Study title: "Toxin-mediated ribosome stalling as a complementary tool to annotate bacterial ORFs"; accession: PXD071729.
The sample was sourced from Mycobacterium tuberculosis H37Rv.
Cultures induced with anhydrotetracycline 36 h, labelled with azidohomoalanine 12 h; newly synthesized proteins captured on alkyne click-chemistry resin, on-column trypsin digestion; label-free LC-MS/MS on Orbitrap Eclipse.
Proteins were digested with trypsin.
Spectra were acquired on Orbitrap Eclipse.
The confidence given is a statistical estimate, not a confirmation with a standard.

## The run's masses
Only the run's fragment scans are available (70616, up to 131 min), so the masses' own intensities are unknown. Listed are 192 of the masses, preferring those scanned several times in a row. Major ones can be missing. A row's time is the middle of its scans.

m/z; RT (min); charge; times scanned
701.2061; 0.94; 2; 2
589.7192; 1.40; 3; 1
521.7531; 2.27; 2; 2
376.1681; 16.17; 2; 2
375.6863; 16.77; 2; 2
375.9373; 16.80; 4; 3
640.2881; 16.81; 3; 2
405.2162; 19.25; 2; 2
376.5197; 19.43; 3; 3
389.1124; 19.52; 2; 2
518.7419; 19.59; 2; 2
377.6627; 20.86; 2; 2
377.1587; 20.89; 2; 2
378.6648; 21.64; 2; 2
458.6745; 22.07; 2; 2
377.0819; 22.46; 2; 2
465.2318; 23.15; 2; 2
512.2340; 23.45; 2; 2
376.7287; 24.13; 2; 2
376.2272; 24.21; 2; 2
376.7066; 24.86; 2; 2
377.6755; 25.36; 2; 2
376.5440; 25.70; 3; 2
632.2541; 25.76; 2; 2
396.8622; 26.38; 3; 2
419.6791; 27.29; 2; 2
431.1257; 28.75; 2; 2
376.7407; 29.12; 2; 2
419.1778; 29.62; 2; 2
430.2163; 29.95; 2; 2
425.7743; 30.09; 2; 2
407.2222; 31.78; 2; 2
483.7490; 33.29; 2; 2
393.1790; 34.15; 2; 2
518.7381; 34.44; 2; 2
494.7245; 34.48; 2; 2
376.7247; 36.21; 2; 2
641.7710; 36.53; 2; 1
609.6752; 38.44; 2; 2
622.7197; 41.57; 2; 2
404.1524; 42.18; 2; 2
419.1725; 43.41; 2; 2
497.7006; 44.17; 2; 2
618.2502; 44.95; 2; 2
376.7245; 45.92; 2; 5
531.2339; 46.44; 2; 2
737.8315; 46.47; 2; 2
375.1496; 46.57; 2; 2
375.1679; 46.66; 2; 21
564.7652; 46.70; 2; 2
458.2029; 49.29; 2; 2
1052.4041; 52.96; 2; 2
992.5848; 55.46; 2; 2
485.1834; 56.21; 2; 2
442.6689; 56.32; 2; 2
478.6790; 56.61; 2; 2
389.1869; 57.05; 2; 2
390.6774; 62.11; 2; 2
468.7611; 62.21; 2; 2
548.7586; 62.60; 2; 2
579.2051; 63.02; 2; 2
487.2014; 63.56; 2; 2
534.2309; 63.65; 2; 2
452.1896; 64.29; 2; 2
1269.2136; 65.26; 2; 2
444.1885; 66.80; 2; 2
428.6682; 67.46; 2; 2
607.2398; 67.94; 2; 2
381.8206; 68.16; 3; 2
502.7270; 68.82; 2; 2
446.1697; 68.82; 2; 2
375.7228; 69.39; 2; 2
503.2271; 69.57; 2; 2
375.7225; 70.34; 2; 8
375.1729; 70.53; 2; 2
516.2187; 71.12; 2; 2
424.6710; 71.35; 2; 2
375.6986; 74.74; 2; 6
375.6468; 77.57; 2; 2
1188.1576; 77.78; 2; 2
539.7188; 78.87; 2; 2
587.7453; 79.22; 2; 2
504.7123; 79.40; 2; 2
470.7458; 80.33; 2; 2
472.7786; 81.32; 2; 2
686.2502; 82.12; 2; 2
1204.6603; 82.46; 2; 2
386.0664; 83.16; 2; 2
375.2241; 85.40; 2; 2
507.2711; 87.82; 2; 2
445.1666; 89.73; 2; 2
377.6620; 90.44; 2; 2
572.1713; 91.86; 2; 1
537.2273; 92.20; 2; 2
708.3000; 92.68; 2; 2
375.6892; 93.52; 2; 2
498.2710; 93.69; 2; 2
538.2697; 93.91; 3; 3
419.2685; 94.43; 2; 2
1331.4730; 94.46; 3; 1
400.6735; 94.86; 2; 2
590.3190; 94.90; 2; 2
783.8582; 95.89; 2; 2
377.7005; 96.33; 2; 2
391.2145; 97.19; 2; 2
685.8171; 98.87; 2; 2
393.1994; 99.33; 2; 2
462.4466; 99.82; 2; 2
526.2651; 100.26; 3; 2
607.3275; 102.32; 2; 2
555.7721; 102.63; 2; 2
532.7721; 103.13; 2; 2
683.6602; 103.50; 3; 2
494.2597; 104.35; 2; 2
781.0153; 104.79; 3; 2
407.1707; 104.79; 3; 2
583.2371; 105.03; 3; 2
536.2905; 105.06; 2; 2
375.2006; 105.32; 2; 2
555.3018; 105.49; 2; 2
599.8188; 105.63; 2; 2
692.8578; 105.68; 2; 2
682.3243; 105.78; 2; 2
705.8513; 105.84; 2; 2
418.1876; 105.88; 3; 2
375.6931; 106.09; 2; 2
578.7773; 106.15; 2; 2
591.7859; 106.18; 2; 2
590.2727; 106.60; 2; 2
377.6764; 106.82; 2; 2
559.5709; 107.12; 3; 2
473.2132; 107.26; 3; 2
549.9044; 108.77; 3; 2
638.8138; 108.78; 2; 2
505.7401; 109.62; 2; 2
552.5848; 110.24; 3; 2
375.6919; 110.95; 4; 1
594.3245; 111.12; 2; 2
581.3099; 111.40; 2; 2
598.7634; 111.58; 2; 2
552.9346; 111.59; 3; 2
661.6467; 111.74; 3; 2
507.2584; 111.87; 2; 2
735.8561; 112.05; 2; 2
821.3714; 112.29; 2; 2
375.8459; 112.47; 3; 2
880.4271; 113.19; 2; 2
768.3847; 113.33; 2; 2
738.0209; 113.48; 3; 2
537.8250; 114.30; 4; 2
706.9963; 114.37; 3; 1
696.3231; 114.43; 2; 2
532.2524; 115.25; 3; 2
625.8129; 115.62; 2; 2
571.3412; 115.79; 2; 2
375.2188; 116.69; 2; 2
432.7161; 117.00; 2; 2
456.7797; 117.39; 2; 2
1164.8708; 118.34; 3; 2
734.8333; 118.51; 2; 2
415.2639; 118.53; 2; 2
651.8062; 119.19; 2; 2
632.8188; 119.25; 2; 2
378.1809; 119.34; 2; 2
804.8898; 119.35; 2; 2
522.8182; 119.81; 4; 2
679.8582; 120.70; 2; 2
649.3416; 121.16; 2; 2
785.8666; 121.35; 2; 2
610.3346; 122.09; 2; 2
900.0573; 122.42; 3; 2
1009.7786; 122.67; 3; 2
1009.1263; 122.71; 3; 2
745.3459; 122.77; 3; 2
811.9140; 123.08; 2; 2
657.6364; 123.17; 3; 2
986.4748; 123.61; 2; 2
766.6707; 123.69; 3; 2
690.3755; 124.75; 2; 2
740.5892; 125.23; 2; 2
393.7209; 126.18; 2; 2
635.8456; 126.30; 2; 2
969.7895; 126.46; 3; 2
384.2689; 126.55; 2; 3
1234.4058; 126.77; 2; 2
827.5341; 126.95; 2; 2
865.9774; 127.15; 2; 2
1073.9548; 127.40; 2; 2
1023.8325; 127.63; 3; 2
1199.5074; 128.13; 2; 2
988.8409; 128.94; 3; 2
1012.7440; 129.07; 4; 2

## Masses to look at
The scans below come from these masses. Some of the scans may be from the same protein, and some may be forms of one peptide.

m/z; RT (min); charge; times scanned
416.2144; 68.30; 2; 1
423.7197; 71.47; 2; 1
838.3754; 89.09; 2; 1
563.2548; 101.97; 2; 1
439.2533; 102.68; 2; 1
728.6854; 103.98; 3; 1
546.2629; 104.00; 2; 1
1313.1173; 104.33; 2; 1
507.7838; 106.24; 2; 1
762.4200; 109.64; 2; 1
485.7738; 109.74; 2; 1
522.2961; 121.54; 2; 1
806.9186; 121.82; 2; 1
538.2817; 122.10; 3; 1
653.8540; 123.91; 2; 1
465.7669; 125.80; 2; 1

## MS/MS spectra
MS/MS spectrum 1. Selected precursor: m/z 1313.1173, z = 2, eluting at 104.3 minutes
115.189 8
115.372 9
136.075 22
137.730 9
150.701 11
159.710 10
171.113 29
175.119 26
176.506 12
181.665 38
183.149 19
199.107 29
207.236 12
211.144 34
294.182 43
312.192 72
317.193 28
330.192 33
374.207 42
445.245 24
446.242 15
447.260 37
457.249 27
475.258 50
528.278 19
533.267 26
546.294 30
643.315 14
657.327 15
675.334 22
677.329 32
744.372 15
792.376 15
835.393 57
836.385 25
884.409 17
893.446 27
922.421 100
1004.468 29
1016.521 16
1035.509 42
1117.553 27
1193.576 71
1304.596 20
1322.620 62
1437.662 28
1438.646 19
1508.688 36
Peptide matches: {"TPLYAESGGQIADEGTISGTGSSEAAR": 0.99}
From: Alanine--tRNA ligase (alaS, P9WFW7)
Peak assignments: 175.12 y(1); 317.19 y(3); 446.24 y(4); 533.27 y(5); 677.33 y(7); 835.39 y(9); 922.42 y(10); 1035.51 y(11); 1193.58 y(13); 1322.62 y(14); 1437.66 y(15); 1508.69 y(16); 199.11 b(2); 312.19 b(3); 475.26 b(4); 546.29 b(5); 675.33 b(6); 1004.47 b(10); 1117.55 b(11); 294.18 b(3)-H2O; 457.25 b(4)-H2O; 528.28 b(5)-H2O; 657.33 b(6)-H2O; 171.11 a(2); 447.26 a(4); 1304.60 parent-NH3 2+; 183.15 internal PL-CO; 211.14 internal PL; 374.21 internal PLY; 445.25 internal PLYA; 136.08 Y immonium

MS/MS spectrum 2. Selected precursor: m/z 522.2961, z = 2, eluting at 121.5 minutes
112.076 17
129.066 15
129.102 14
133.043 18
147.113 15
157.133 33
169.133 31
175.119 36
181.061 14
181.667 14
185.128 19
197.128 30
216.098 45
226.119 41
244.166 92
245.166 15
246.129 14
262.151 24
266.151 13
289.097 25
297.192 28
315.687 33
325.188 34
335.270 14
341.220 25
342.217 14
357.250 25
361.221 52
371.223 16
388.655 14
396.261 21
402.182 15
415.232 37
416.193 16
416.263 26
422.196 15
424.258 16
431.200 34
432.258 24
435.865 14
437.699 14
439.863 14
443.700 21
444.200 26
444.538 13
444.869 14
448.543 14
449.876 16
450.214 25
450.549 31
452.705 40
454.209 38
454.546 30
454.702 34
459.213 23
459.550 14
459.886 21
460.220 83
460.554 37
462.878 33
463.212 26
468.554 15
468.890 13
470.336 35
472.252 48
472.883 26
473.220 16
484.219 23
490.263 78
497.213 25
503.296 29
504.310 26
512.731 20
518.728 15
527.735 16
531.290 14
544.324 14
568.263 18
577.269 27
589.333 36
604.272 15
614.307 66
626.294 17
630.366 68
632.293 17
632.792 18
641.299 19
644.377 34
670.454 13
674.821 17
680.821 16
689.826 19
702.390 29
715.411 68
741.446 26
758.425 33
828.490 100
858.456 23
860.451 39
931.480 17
Peptide matches: {"SQLALDVAAR": 0.90}
From: tRNA dimethylallyltransferase (miaA, P9WJW1)
Peak assignments: 175.12 y(1); 416.26 y(4); 531.29 y(5); 266.15 y(5) 2+; 644.38 y(6); 715.41 y(7); 828.49 y(8); 216.10 b(2)

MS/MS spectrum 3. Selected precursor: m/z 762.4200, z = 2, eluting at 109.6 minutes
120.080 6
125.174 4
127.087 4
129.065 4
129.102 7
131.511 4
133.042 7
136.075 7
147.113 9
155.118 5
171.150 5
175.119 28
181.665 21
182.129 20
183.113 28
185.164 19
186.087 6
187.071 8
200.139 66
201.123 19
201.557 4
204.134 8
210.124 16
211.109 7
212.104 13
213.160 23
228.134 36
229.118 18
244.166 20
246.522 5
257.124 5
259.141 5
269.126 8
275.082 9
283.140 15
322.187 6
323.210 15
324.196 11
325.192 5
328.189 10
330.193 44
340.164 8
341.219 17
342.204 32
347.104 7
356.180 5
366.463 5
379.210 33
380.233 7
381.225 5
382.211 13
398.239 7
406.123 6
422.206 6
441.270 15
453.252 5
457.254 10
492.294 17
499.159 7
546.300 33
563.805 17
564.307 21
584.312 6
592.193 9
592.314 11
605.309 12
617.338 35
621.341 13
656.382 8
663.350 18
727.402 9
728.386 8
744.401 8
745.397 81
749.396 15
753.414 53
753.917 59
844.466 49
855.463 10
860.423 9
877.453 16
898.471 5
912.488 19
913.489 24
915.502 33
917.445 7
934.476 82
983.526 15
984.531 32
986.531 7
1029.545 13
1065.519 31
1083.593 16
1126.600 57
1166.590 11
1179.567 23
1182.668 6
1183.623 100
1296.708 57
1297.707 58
Peptide matches: {"QVLGPNAVQAGSLNR": 0.99}
From: Alanine--tRNA ligase (alaS, P9WFW7)
Peak assignments: 175.12 y(1); 546.30 y(5); 617.34 y(6); 745.40 y(7); 844.47 y(8); 915.50 y(9); 1029.55 y(10); 1126.60 y(11); 563.81 y(11) 2+; 1183.62 y(12); 592.31 y(12) 2+; 1296.71 y(13); 228.13 b(2); 341.22 b(3); 398.24 b(4); 898.47 y(9)-NH3; 1166.59 y(12)-NH3; 210.12 b(2)-H2O; 211.11 b(2)-NH3; 323.21 b(3)-H2O; 324.20 b(3)-NH3; 380.23 b(4)-H2O; 663.35 b(7)-NH3; 200.14 a(2); 753.41 parent-H2O 2+; 129.07 internal AG; 183.11 internal SL-H2O; 185.16 internal VL-CO; 186.09 internal NA; 201.12 internal SL; 212.10 internal PN; 213.16 internal VL; 257.12 internal QAG; 269.13 internal GPN; 283.14 internal PNA; 340.16 internal GPNA; 382.21 internal LGPN; 564.31 y(11) 2+ isotope; 753.92 parent-H2O 2+ isotope; 1297.71 y(13) isotope

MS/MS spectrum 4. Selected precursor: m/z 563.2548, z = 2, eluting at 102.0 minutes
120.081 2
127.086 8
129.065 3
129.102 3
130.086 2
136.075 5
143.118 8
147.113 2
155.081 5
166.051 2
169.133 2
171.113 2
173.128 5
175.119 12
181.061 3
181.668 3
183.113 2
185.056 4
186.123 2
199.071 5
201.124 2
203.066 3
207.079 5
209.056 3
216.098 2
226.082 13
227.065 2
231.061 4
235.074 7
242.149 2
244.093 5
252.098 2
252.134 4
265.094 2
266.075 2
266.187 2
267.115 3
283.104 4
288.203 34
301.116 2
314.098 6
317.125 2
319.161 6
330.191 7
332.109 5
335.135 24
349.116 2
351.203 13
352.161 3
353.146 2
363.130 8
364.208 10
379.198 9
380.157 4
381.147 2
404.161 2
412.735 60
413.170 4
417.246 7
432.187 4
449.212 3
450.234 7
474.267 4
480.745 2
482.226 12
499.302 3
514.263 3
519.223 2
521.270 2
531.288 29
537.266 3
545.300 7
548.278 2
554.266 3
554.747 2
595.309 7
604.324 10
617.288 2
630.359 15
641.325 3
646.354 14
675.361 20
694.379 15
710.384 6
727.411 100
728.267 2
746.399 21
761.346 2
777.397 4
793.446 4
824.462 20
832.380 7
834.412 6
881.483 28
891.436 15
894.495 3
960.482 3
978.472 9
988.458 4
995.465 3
Peptide matches: {"M(+15.99)SGGMTAADLR": 0.99}
From: Alanine--tRNA ligase (alaS, P9WFW7)
Peak assignments: 175.12 y(1); 288.20 y(2); 474.27 y(4); 545.30 y(5); 646.35 y(6); 777.40 y(7); 834.41 y(8); 891.44 y(9); 978.47 y(10); 235.07 b(2); 349.12 b(4); 207.08 a(2); 554.75 parent-NH3 2+
Another precursor seems to contribute: ENGPPVNELR (2+, m/z 562.79): 244.09 b(2); 301.12 b(3); 417.25 y(3); 531.29 y(4); 630.36 y(5); 727.41 y(6); 824.46 y(7); 881.48 y(8)

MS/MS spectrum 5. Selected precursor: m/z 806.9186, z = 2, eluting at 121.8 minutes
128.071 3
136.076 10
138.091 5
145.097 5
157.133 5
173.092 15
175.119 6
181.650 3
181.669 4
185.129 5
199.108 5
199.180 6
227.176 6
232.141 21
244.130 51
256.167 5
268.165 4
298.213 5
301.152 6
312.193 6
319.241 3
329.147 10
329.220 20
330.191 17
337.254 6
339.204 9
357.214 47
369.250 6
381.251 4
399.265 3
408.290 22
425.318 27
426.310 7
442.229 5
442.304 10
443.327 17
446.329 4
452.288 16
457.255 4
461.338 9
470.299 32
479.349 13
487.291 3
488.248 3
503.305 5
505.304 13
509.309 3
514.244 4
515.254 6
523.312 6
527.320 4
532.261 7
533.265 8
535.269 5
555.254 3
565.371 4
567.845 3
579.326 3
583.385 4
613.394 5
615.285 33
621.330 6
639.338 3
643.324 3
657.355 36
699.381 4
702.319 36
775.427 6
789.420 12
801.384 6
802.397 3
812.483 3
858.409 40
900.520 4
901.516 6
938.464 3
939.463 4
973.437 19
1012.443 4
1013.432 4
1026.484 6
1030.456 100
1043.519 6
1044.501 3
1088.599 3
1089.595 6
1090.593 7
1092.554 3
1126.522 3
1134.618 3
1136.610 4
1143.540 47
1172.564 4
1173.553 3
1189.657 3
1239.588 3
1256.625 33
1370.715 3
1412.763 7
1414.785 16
Peptide matches: {"TAAILIGDGVSPGNDGR": 0.99}
From: Alanine--tRNA ligase (alaS, P9WFW7)
Peak assignments: 175.12 y(1); 232.14 y(2); 615.29 y(6); 702.32 y(7); 801.38 y(8); 858.41 y(9); 973.44 y(10); 1030.46 y(11); 1143.54 y(12); 1256.63 y(13); 173.09 b(2); 244.13 b(3); 357.21 b(4); 470.30 b(5); 583.39 b(6); 1012.44 y(11)-H2O; 1013.43 y(11)-NH3; 1126.52 y(12)-NH3; 1239.59 y(13)-NH3; 339.20 b(4)-H2O; 452.29 b(5)-H2O; 565.37 b(6)-H2O; 1134.62 b(13)-H2O; 145.10 a(2); 329.22 a(4); 442.30 a(5); 157.13 internal AI-CO; 185.13 internal AI; 199.18 internal IL-CO; 227.18 internal IL; 256.17 internal AAI; 298.21 internal AIL; 329.15 internal GDGV; 369.25 internal AAIL

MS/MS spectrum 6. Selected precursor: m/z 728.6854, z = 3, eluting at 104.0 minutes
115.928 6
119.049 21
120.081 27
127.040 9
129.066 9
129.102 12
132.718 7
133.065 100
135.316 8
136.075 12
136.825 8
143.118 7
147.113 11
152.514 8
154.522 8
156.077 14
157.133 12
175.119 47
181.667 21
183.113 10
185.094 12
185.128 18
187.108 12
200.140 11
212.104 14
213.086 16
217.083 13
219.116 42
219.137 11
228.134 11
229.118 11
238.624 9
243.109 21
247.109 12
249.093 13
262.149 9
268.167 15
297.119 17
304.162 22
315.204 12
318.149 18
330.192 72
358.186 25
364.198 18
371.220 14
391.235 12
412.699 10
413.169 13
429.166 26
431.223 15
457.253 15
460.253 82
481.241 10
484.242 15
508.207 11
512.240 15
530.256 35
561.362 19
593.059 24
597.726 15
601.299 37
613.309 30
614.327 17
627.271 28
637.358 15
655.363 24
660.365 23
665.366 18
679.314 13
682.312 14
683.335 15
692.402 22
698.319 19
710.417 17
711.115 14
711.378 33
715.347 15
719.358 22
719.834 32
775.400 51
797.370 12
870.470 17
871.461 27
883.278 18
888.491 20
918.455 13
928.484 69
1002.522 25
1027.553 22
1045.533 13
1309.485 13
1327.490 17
Peptide matches: {"M(+15.99)VASTSAFGANQNIDTVPTSR isolated at M+1": 0.90}
From: Uncharacterized protein (Rv1874, O07755)
Peak assignments: 175.12 y(1); 262.15 y(2); 460.25 y(4); 660.37 y(6); 775.40 y(7); 888.49 y(8); 1002.52 y(9); 247.11 b(2); 318.15 b(3); 870.47 y(8)-H2O; 871.46 y(8)-NH3; 183.11 b(2)-CH4SO; 219.12 a(2); 243.11 internal GAN; 120.08 F immonium

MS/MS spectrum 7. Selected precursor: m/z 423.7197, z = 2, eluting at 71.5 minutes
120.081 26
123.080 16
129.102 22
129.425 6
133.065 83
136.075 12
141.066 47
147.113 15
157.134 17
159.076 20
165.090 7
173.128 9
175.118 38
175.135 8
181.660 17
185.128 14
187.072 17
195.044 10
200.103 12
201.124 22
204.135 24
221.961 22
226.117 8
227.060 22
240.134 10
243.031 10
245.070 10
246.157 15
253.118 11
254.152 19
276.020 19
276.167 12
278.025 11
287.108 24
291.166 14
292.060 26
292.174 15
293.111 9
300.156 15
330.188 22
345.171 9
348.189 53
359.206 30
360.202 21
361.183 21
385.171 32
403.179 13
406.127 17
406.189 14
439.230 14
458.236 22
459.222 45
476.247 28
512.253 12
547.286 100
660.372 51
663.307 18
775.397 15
Peptide matches: {"ADLAQGSGK": 0.99}
From: Alanine--tRNA ligase (alaS, P9WFW7)
Peak assignments: 147.11 y(1); 204.14 y(2); 291.17 y(3); 348.19 y(4); 476.25 y(5); 547.29 y(6); 660.37 y(7); 775.40 y(8); 187.07 b(2); 300.16 b(3); 129.10 y(1)-H2O; 458.24 y(5)-H2O; 459.22 y(5)-NH3; 159.08 a(2)

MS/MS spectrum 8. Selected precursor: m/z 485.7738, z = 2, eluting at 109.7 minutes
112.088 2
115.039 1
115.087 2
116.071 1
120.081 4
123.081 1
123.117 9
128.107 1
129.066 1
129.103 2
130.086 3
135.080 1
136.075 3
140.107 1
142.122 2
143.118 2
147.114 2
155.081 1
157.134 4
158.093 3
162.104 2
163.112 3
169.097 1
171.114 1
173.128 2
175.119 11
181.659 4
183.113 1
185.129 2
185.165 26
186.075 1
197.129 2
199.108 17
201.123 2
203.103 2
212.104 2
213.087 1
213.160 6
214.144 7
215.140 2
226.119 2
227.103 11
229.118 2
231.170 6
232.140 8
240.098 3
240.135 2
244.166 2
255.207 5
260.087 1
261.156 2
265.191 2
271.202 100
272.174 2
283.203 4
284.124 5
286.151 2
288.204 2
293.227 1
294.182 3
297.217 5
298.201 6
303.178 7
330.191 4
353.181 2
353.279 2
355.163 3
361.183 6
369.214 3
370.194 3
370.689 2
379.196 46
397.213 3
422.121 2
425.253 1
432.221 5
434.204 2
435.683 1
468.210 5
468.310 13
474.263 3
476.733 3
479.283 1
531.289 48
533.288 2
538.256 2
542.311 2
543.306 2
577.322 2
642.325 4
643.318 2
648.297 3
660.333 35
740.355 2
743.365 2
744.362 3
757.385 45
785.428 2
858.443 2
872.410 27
Peptide matches: no confident match
Seems to contain ions of: LVPEGIEGR (2+, m/z 485.27): 175.12 y(1); 213.16 b(2); 232.14 y(2); 361.18 y(3); 474.26 y(4); 531.29 y(5); 660.33 y(6); 757.39 y(7)

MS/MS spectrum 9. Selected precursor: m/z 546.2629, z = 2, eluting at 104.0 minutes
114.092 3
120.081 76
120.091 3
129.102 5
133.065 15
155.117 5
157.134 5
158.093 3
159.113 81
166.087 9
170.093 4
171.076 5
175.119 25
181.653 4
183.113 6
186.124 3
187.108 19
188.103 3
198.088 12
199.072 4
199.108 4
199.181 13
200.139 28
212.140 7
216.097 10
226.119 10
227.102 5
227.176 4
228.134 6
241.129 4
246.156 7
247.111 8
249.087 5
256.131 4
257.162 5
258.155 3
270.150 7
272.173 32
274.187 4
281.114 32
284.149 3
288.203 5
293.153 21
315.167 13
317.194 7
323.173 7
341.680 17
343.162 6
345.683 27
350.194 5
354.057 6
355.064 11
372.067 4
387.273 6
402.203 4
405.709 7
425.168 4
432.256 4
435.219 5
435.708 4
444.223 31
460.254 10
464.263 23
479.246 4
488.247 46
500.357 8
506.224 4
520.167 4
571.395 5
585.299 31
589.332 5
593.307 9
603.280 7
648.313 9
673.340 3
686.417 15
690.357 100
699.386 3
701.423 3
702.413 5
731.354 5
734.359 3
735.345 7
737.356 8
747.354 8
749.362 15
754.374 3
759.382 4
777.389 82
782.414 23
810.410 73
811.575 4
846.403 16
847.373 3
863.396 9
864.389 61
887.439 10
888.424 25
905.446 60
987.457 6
Peptide matches: {"NIDTGMGVER": 0.90}
From: Alanine--tRNA ligase (alaS, P9WFW7)
Peak assignments: 175.12 y(1); 460.25 y(4); 648.31 y(6); 749.36 y(7); 864.39 y(8); 228.13 b(2); 343.16 b(3); 158.09 y(1)-NH3; 731.35 y(7)-H2O; 847.37 y(8)-NH3; 200.14 a(2); 315.17 a(3)
Another precursor seems to contribute: SVQSPEFAAR (2+, m/z 546.28): 187.11 b(2); 246.16 y(2); 317.19 y(3); 464.26 y(4); 593.31 y(5); 690.36 y(6); 777.39 y(7); 846.40 b(8); 905.45 y(8)

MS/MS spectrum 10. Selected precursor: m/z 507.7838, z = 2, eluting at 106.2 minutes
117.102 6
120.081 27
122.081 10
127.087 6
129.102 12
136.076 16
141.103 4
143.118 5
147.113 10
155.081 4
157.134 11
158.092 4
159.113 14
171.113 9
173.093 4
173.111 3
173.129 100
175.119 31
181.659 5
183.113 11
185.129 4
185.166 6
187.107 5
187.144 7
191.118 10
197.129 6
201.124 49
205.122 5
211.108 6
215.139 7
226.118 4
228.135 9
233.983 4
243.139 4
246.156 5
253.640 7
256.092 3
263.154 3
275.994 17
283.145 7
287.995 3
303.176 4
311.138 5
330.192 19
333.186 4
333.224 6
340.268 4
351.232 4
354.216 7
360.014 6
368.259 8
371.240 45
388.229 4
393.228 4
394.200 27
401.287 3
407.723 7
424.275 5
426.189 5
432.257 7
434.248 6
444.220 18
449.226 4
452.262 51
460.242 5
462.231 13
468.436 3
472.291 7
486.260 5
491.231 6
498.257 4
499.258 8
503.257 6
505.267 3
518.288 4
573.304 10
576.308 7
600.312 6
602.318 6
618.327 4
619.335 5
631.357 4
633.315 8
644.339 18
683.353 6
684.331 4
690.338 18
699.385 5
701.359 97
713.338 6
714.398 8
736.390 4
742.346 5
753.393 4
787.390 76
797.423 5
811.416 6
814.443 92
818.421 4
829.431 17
Peptide matches: {"TVIGASDPVR": 0.99}
From: Putative cytochrome P450 135B1 (cyp135B1, P9WPM9)
Peak assignments: 175.12 y(1); 371.24 y(3); 573.30 y(5); 644.34 y(6); 701.36 y(7); 814.44 y(8); 407.72 y(8) 2+; 201.12 b(2); 158.09 y(1)-NH3; 354.22 y(3)-NH3; 683.35 y(7)-H2O; 684.33 y(7)-NH3; 797.42 y(8)-NH3; 183.11 b(2)-H2O; 173.13 a(2); 143.12 internal IG-CO; 171.11 internal IG; 197.13 internal PV

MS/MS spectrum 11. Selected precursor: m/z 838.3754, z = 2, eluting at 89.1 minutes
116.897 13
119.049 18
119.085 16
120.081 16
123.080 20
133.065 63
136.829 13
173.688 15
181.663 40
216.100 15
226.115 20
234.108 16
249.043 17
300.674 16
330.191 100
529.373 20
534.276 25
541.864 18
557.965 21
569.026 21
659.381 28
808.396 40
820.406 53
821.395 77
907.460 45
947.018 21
Peptide matches: {"LHDAASNVVGM(+15.99)SDQQS isolated at M+1": 0.60, "anything else": 0.40}
From: Antitoxin Rv0909 (Rv0909, P9WJ07), if the peptide is right
Peak assignments: 234.11 y(2); 808.40 b(8); 907.46 b(9); 216.10 y(2)-H2O

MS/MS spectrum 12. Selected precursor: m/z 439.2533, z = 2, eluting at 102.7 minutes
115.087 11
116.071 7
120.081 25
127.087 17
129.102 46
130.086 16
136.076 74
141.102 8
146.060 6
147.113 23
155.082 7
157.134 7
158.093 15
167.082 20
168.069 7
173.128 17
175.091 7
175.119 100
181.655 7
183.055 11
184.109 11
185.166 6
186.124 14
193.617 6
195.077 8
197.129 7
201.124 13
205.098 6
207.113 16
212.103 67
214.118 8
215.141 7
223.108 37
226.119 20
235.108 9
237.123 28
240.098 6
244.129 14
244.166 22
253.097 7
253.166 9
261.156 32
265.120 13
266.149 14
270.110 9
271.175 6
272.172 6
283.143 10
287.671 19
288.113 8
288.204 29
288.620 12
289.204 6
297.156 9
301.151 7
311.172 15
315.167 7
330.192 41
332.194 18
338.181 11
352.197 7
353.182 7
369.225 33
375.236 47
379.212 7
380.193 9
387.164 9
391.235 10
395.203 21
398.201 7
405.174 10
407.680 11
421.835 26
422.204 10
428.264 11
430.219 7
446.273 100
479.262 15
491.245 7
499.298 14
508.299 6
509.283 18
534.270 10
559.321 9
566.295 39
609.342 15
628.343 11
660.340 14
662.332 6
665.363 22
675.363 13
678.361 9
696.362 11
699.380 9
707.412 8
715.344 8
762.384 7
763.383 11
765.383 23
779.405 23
Peptide matches: {"(-17.03)-QQLRPPR": 0.95}
From: Phenolphthiocerol/phthiocerol polyketide synthase subunit E (ppsE, P9WQE1)
Peak assignments: 175.12 y(1); 272.17 y(2); 369.23 y(3); 240.10 b(2); 353.18 b(3); 509.28 b(4); 352.20 b(6) 2+; 158.09 y(1)-NH3; 508.30 y(4)-NH3; 212.10 a(2)

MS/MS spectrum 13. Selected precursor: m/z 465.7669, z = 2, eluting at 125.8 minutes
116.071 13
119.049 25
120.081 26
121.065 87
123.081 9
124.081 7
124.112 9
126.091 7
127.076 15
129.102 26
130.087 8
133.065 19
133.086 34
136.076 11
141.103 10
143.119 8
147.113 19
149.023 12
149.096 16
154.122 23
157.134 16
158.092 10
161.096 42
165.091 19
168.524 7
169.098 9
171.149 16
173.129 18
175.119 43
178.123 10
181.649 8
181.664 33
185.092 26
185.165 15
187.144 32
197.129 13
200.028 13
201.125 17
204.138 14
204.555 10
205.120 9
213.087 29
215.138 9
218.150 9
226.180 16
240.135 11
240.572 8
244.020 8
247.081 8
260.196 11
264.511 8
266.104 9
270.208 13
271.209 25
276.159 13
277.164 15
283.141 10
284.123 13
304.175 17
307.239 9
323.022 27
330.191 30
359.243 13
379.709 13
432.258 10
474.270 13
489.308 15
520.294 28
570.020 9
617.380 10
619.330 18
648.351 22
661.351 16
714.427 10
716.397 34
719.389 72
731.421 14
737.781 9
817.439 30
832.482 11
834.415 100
Peptide matches: {"ITELDAIR": 0.75, "anything else": 0.25}
From: Phytoene synthase (crtB, P9WHP3), if the peptide is right
Peak assignments: 175.12 y(1); 359.24 y(3); 474.27 y(4); 716.40 y(6); 817.44 y(7); 215.14 b(2); 158.09 y(1)-NH3; 197.13 b(2)-H2O; 187.14 a(2)

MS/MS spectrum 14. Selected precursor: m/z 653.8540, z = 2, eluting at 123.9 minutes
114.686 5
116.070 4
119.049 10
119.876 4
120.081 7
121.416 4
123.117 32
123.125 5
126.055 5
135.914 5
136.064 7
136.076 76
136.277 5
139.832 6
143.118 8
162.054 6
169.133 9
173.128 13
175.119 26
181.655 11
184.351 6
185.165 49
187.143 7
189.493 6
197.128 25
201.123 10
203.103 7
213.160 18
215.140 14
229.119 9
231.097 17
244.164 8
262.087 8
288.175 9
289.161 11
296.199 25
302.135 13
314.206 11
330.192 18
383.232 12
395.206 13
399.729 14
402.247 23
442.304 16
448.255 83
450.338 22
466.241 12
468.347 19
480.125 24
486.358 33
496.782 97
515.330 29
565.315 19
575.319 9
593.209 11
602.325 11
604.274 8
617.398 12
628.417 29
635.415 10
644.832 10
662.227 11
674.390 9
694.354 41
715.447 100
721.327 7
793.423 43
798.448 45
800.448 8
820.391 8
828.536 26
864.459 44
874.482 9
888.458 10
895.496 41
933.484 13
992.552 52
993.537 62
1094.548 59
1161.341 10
Peptide matches: {"VLTEAVEVAGYR": 0.99}
From: Putative cytochrome P450 135B1 (cyp135B1, P9WPM9)
Peak assignments: 175.12 y(1); 395.21 y(3); 466.24 y(4); 565.32 y(5); 694.35 y(6); 793.42 y(7); 864.46 y(8); 1094.55 y(10); 213.16 b(2); 314.21 b(3); 296.20 b(3)-H2O; 185.17 a(2); 302.14 internal TEA; 136.08 Y immonium
Another precursor seems to contribute: LTVPPPVIAENR (2+, m/z 653.38): 215.14 b(2); 289.16 y(2); 602.33 y(5); 798.45 y(7); 895.50 y(8); 992.55 y(9)

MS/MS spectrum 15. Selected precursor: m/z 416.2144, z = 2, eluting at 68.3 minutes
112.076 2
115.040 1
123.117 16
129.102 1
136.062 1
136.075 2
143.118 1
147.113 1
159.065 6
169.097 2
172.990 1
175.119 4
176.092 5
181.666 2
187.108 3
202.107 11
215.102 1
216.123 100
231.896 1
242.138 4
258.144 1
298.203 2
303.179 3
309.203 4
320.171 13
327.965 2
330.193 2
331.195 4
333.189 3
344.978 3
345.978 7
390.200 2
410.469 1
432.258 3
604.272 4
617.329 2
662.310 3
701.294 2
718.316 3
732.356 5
Peptide matches: {"VDVQNEK": 0.55, "anything else": 0.45}
From: Small ribosomal subunit protein uS19 (rpsS, P9WH45), if the peptide is right
Peak assignments: 147.11 y(1); 390.20 y(3); 617.33 y(5); 732.36 y(6); 215.10 b(2); 129.10 y(1)-H2O; 258.14 y(2)-H2O; 187.11 a(2)

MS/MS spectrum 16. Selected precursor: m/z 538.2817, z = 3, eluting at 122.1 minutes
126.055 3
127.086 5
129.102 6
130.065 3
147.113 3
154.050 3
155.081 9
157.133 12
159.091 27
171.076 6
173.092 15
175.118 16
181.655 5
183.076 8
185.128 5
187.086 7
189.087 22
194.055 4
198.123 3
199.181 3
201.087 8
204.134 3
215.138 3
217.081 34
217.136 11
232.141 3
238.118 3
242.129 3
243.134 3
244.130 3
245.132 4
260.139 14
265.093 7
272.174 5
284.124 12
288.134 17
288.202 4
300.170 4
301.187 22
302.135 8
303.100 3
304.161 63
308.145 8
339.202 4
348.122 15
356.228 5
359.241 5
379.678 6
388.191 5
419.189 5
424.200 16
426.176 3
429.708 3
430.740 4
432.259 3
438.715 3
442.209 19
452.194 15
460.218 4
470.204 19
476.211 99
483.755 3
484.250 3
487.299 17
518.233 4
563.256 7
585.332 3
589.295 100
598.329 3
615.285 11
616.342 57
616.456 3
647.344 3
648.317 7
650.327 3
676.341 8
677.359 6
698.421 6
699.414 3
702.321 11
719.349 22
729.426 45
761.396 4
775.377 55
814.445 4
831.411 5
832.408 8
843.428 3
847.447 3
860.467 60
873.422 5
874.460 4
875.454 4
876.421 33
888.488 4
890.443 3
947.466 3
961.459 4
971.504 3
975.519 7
Same neutral mass as scan 5, in a different charge state and at about the same time. Shared peaks include scan 5's b(2), b(3), y(1), y(2), y(6) and y(7).
Peptide matches: {"TAAILIGDGVSPGNDGR": 0.90}
From: Alanine--tRNA ligase (alaS, P9WFW7)
Peak assignments: 175.12 y(1); 232.14 y(2); 518.23 y(5); 615.29 y(6); 308.15 y(6) 2+; 702.32 y(7); 429.71 y(9) 2+; 173.09 b(2); 244.13 b(3); 676.34 y(14)-H2O 2+; 155.08 b(2)-H2O; 339.20 b(4)-H2O
Another precursor seems to contribute: EATWLGDER (2+, m/z 538.75): 201.09 b(2); 302.14 b(3); 304.16 y(2); 419.19 y(3); 476.21 y(4); 589.30 y(5); 775.38 y(6); 876.42 y(7)

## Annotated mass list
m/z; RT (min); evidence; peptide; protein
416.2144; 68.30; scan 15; VDVQNEK (uncertain); rpsS, if the peptide is right
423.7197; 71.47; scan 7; ADLAQGSGK; alaS
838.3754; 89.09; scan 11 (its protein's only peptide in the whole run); LHDAASNVVGM(+15.99)SDQQS isolated at M+1 (uncertain); Rv0909, if the peptide is right (rests on one peptide)
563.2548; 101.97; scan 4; M(+15.99)SGGMTAADLR; alaS
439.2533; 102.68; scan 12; (-17.03)-QQLRPPR; ppsE
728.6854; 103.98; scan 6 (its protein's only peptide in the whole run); M(+15.99)VASTSAFGANQNIDTVPTSR isolated at M+1; Uncharacterized protein (O07755) (rests on one peptide)
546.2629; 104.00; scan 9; NIDTGMGVER; alaS
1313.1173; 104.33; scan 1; TPLYAESGGQIADEGTISGTGSSEAAR; alaS
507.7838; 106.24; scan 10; TVIGASDPVR; cyp135B1
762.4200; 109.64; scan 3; QVLGPNAVQAGSLNR; alaS
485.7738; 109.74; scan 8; unlabelled; -
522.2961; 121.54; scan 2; SQLALDVAAR; miaA
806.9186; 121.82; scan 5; TAAILIGDGVSPGNDGR; alaS
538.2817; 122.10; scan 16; TAAILIGDGVSPGNDGR; alaS
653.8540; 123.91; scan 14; VLTEAVEVAGYR; cyp135B1
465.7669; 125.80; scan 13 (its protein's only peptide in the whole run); ITELDAIR (uncertain); crtB, if the peptide is right (rests on one peptide)

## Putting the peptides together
- Scans 1, 3, 4, 5, 7, 9 and 16: 6 peptides of Alanine--tRNA ligase (alaS, P9WFW7). These scans cover residues 227-236, 288-304, 511-537, 596-610, 799-809 and 873-881 of its 904 residues.
- Scans 10 and 14: 2 peptides of Putative cytochrome P450 135B1 (cyp135B1, P9WPM9). These scans cover residues 156-165 and 325-336 of its 472 residues.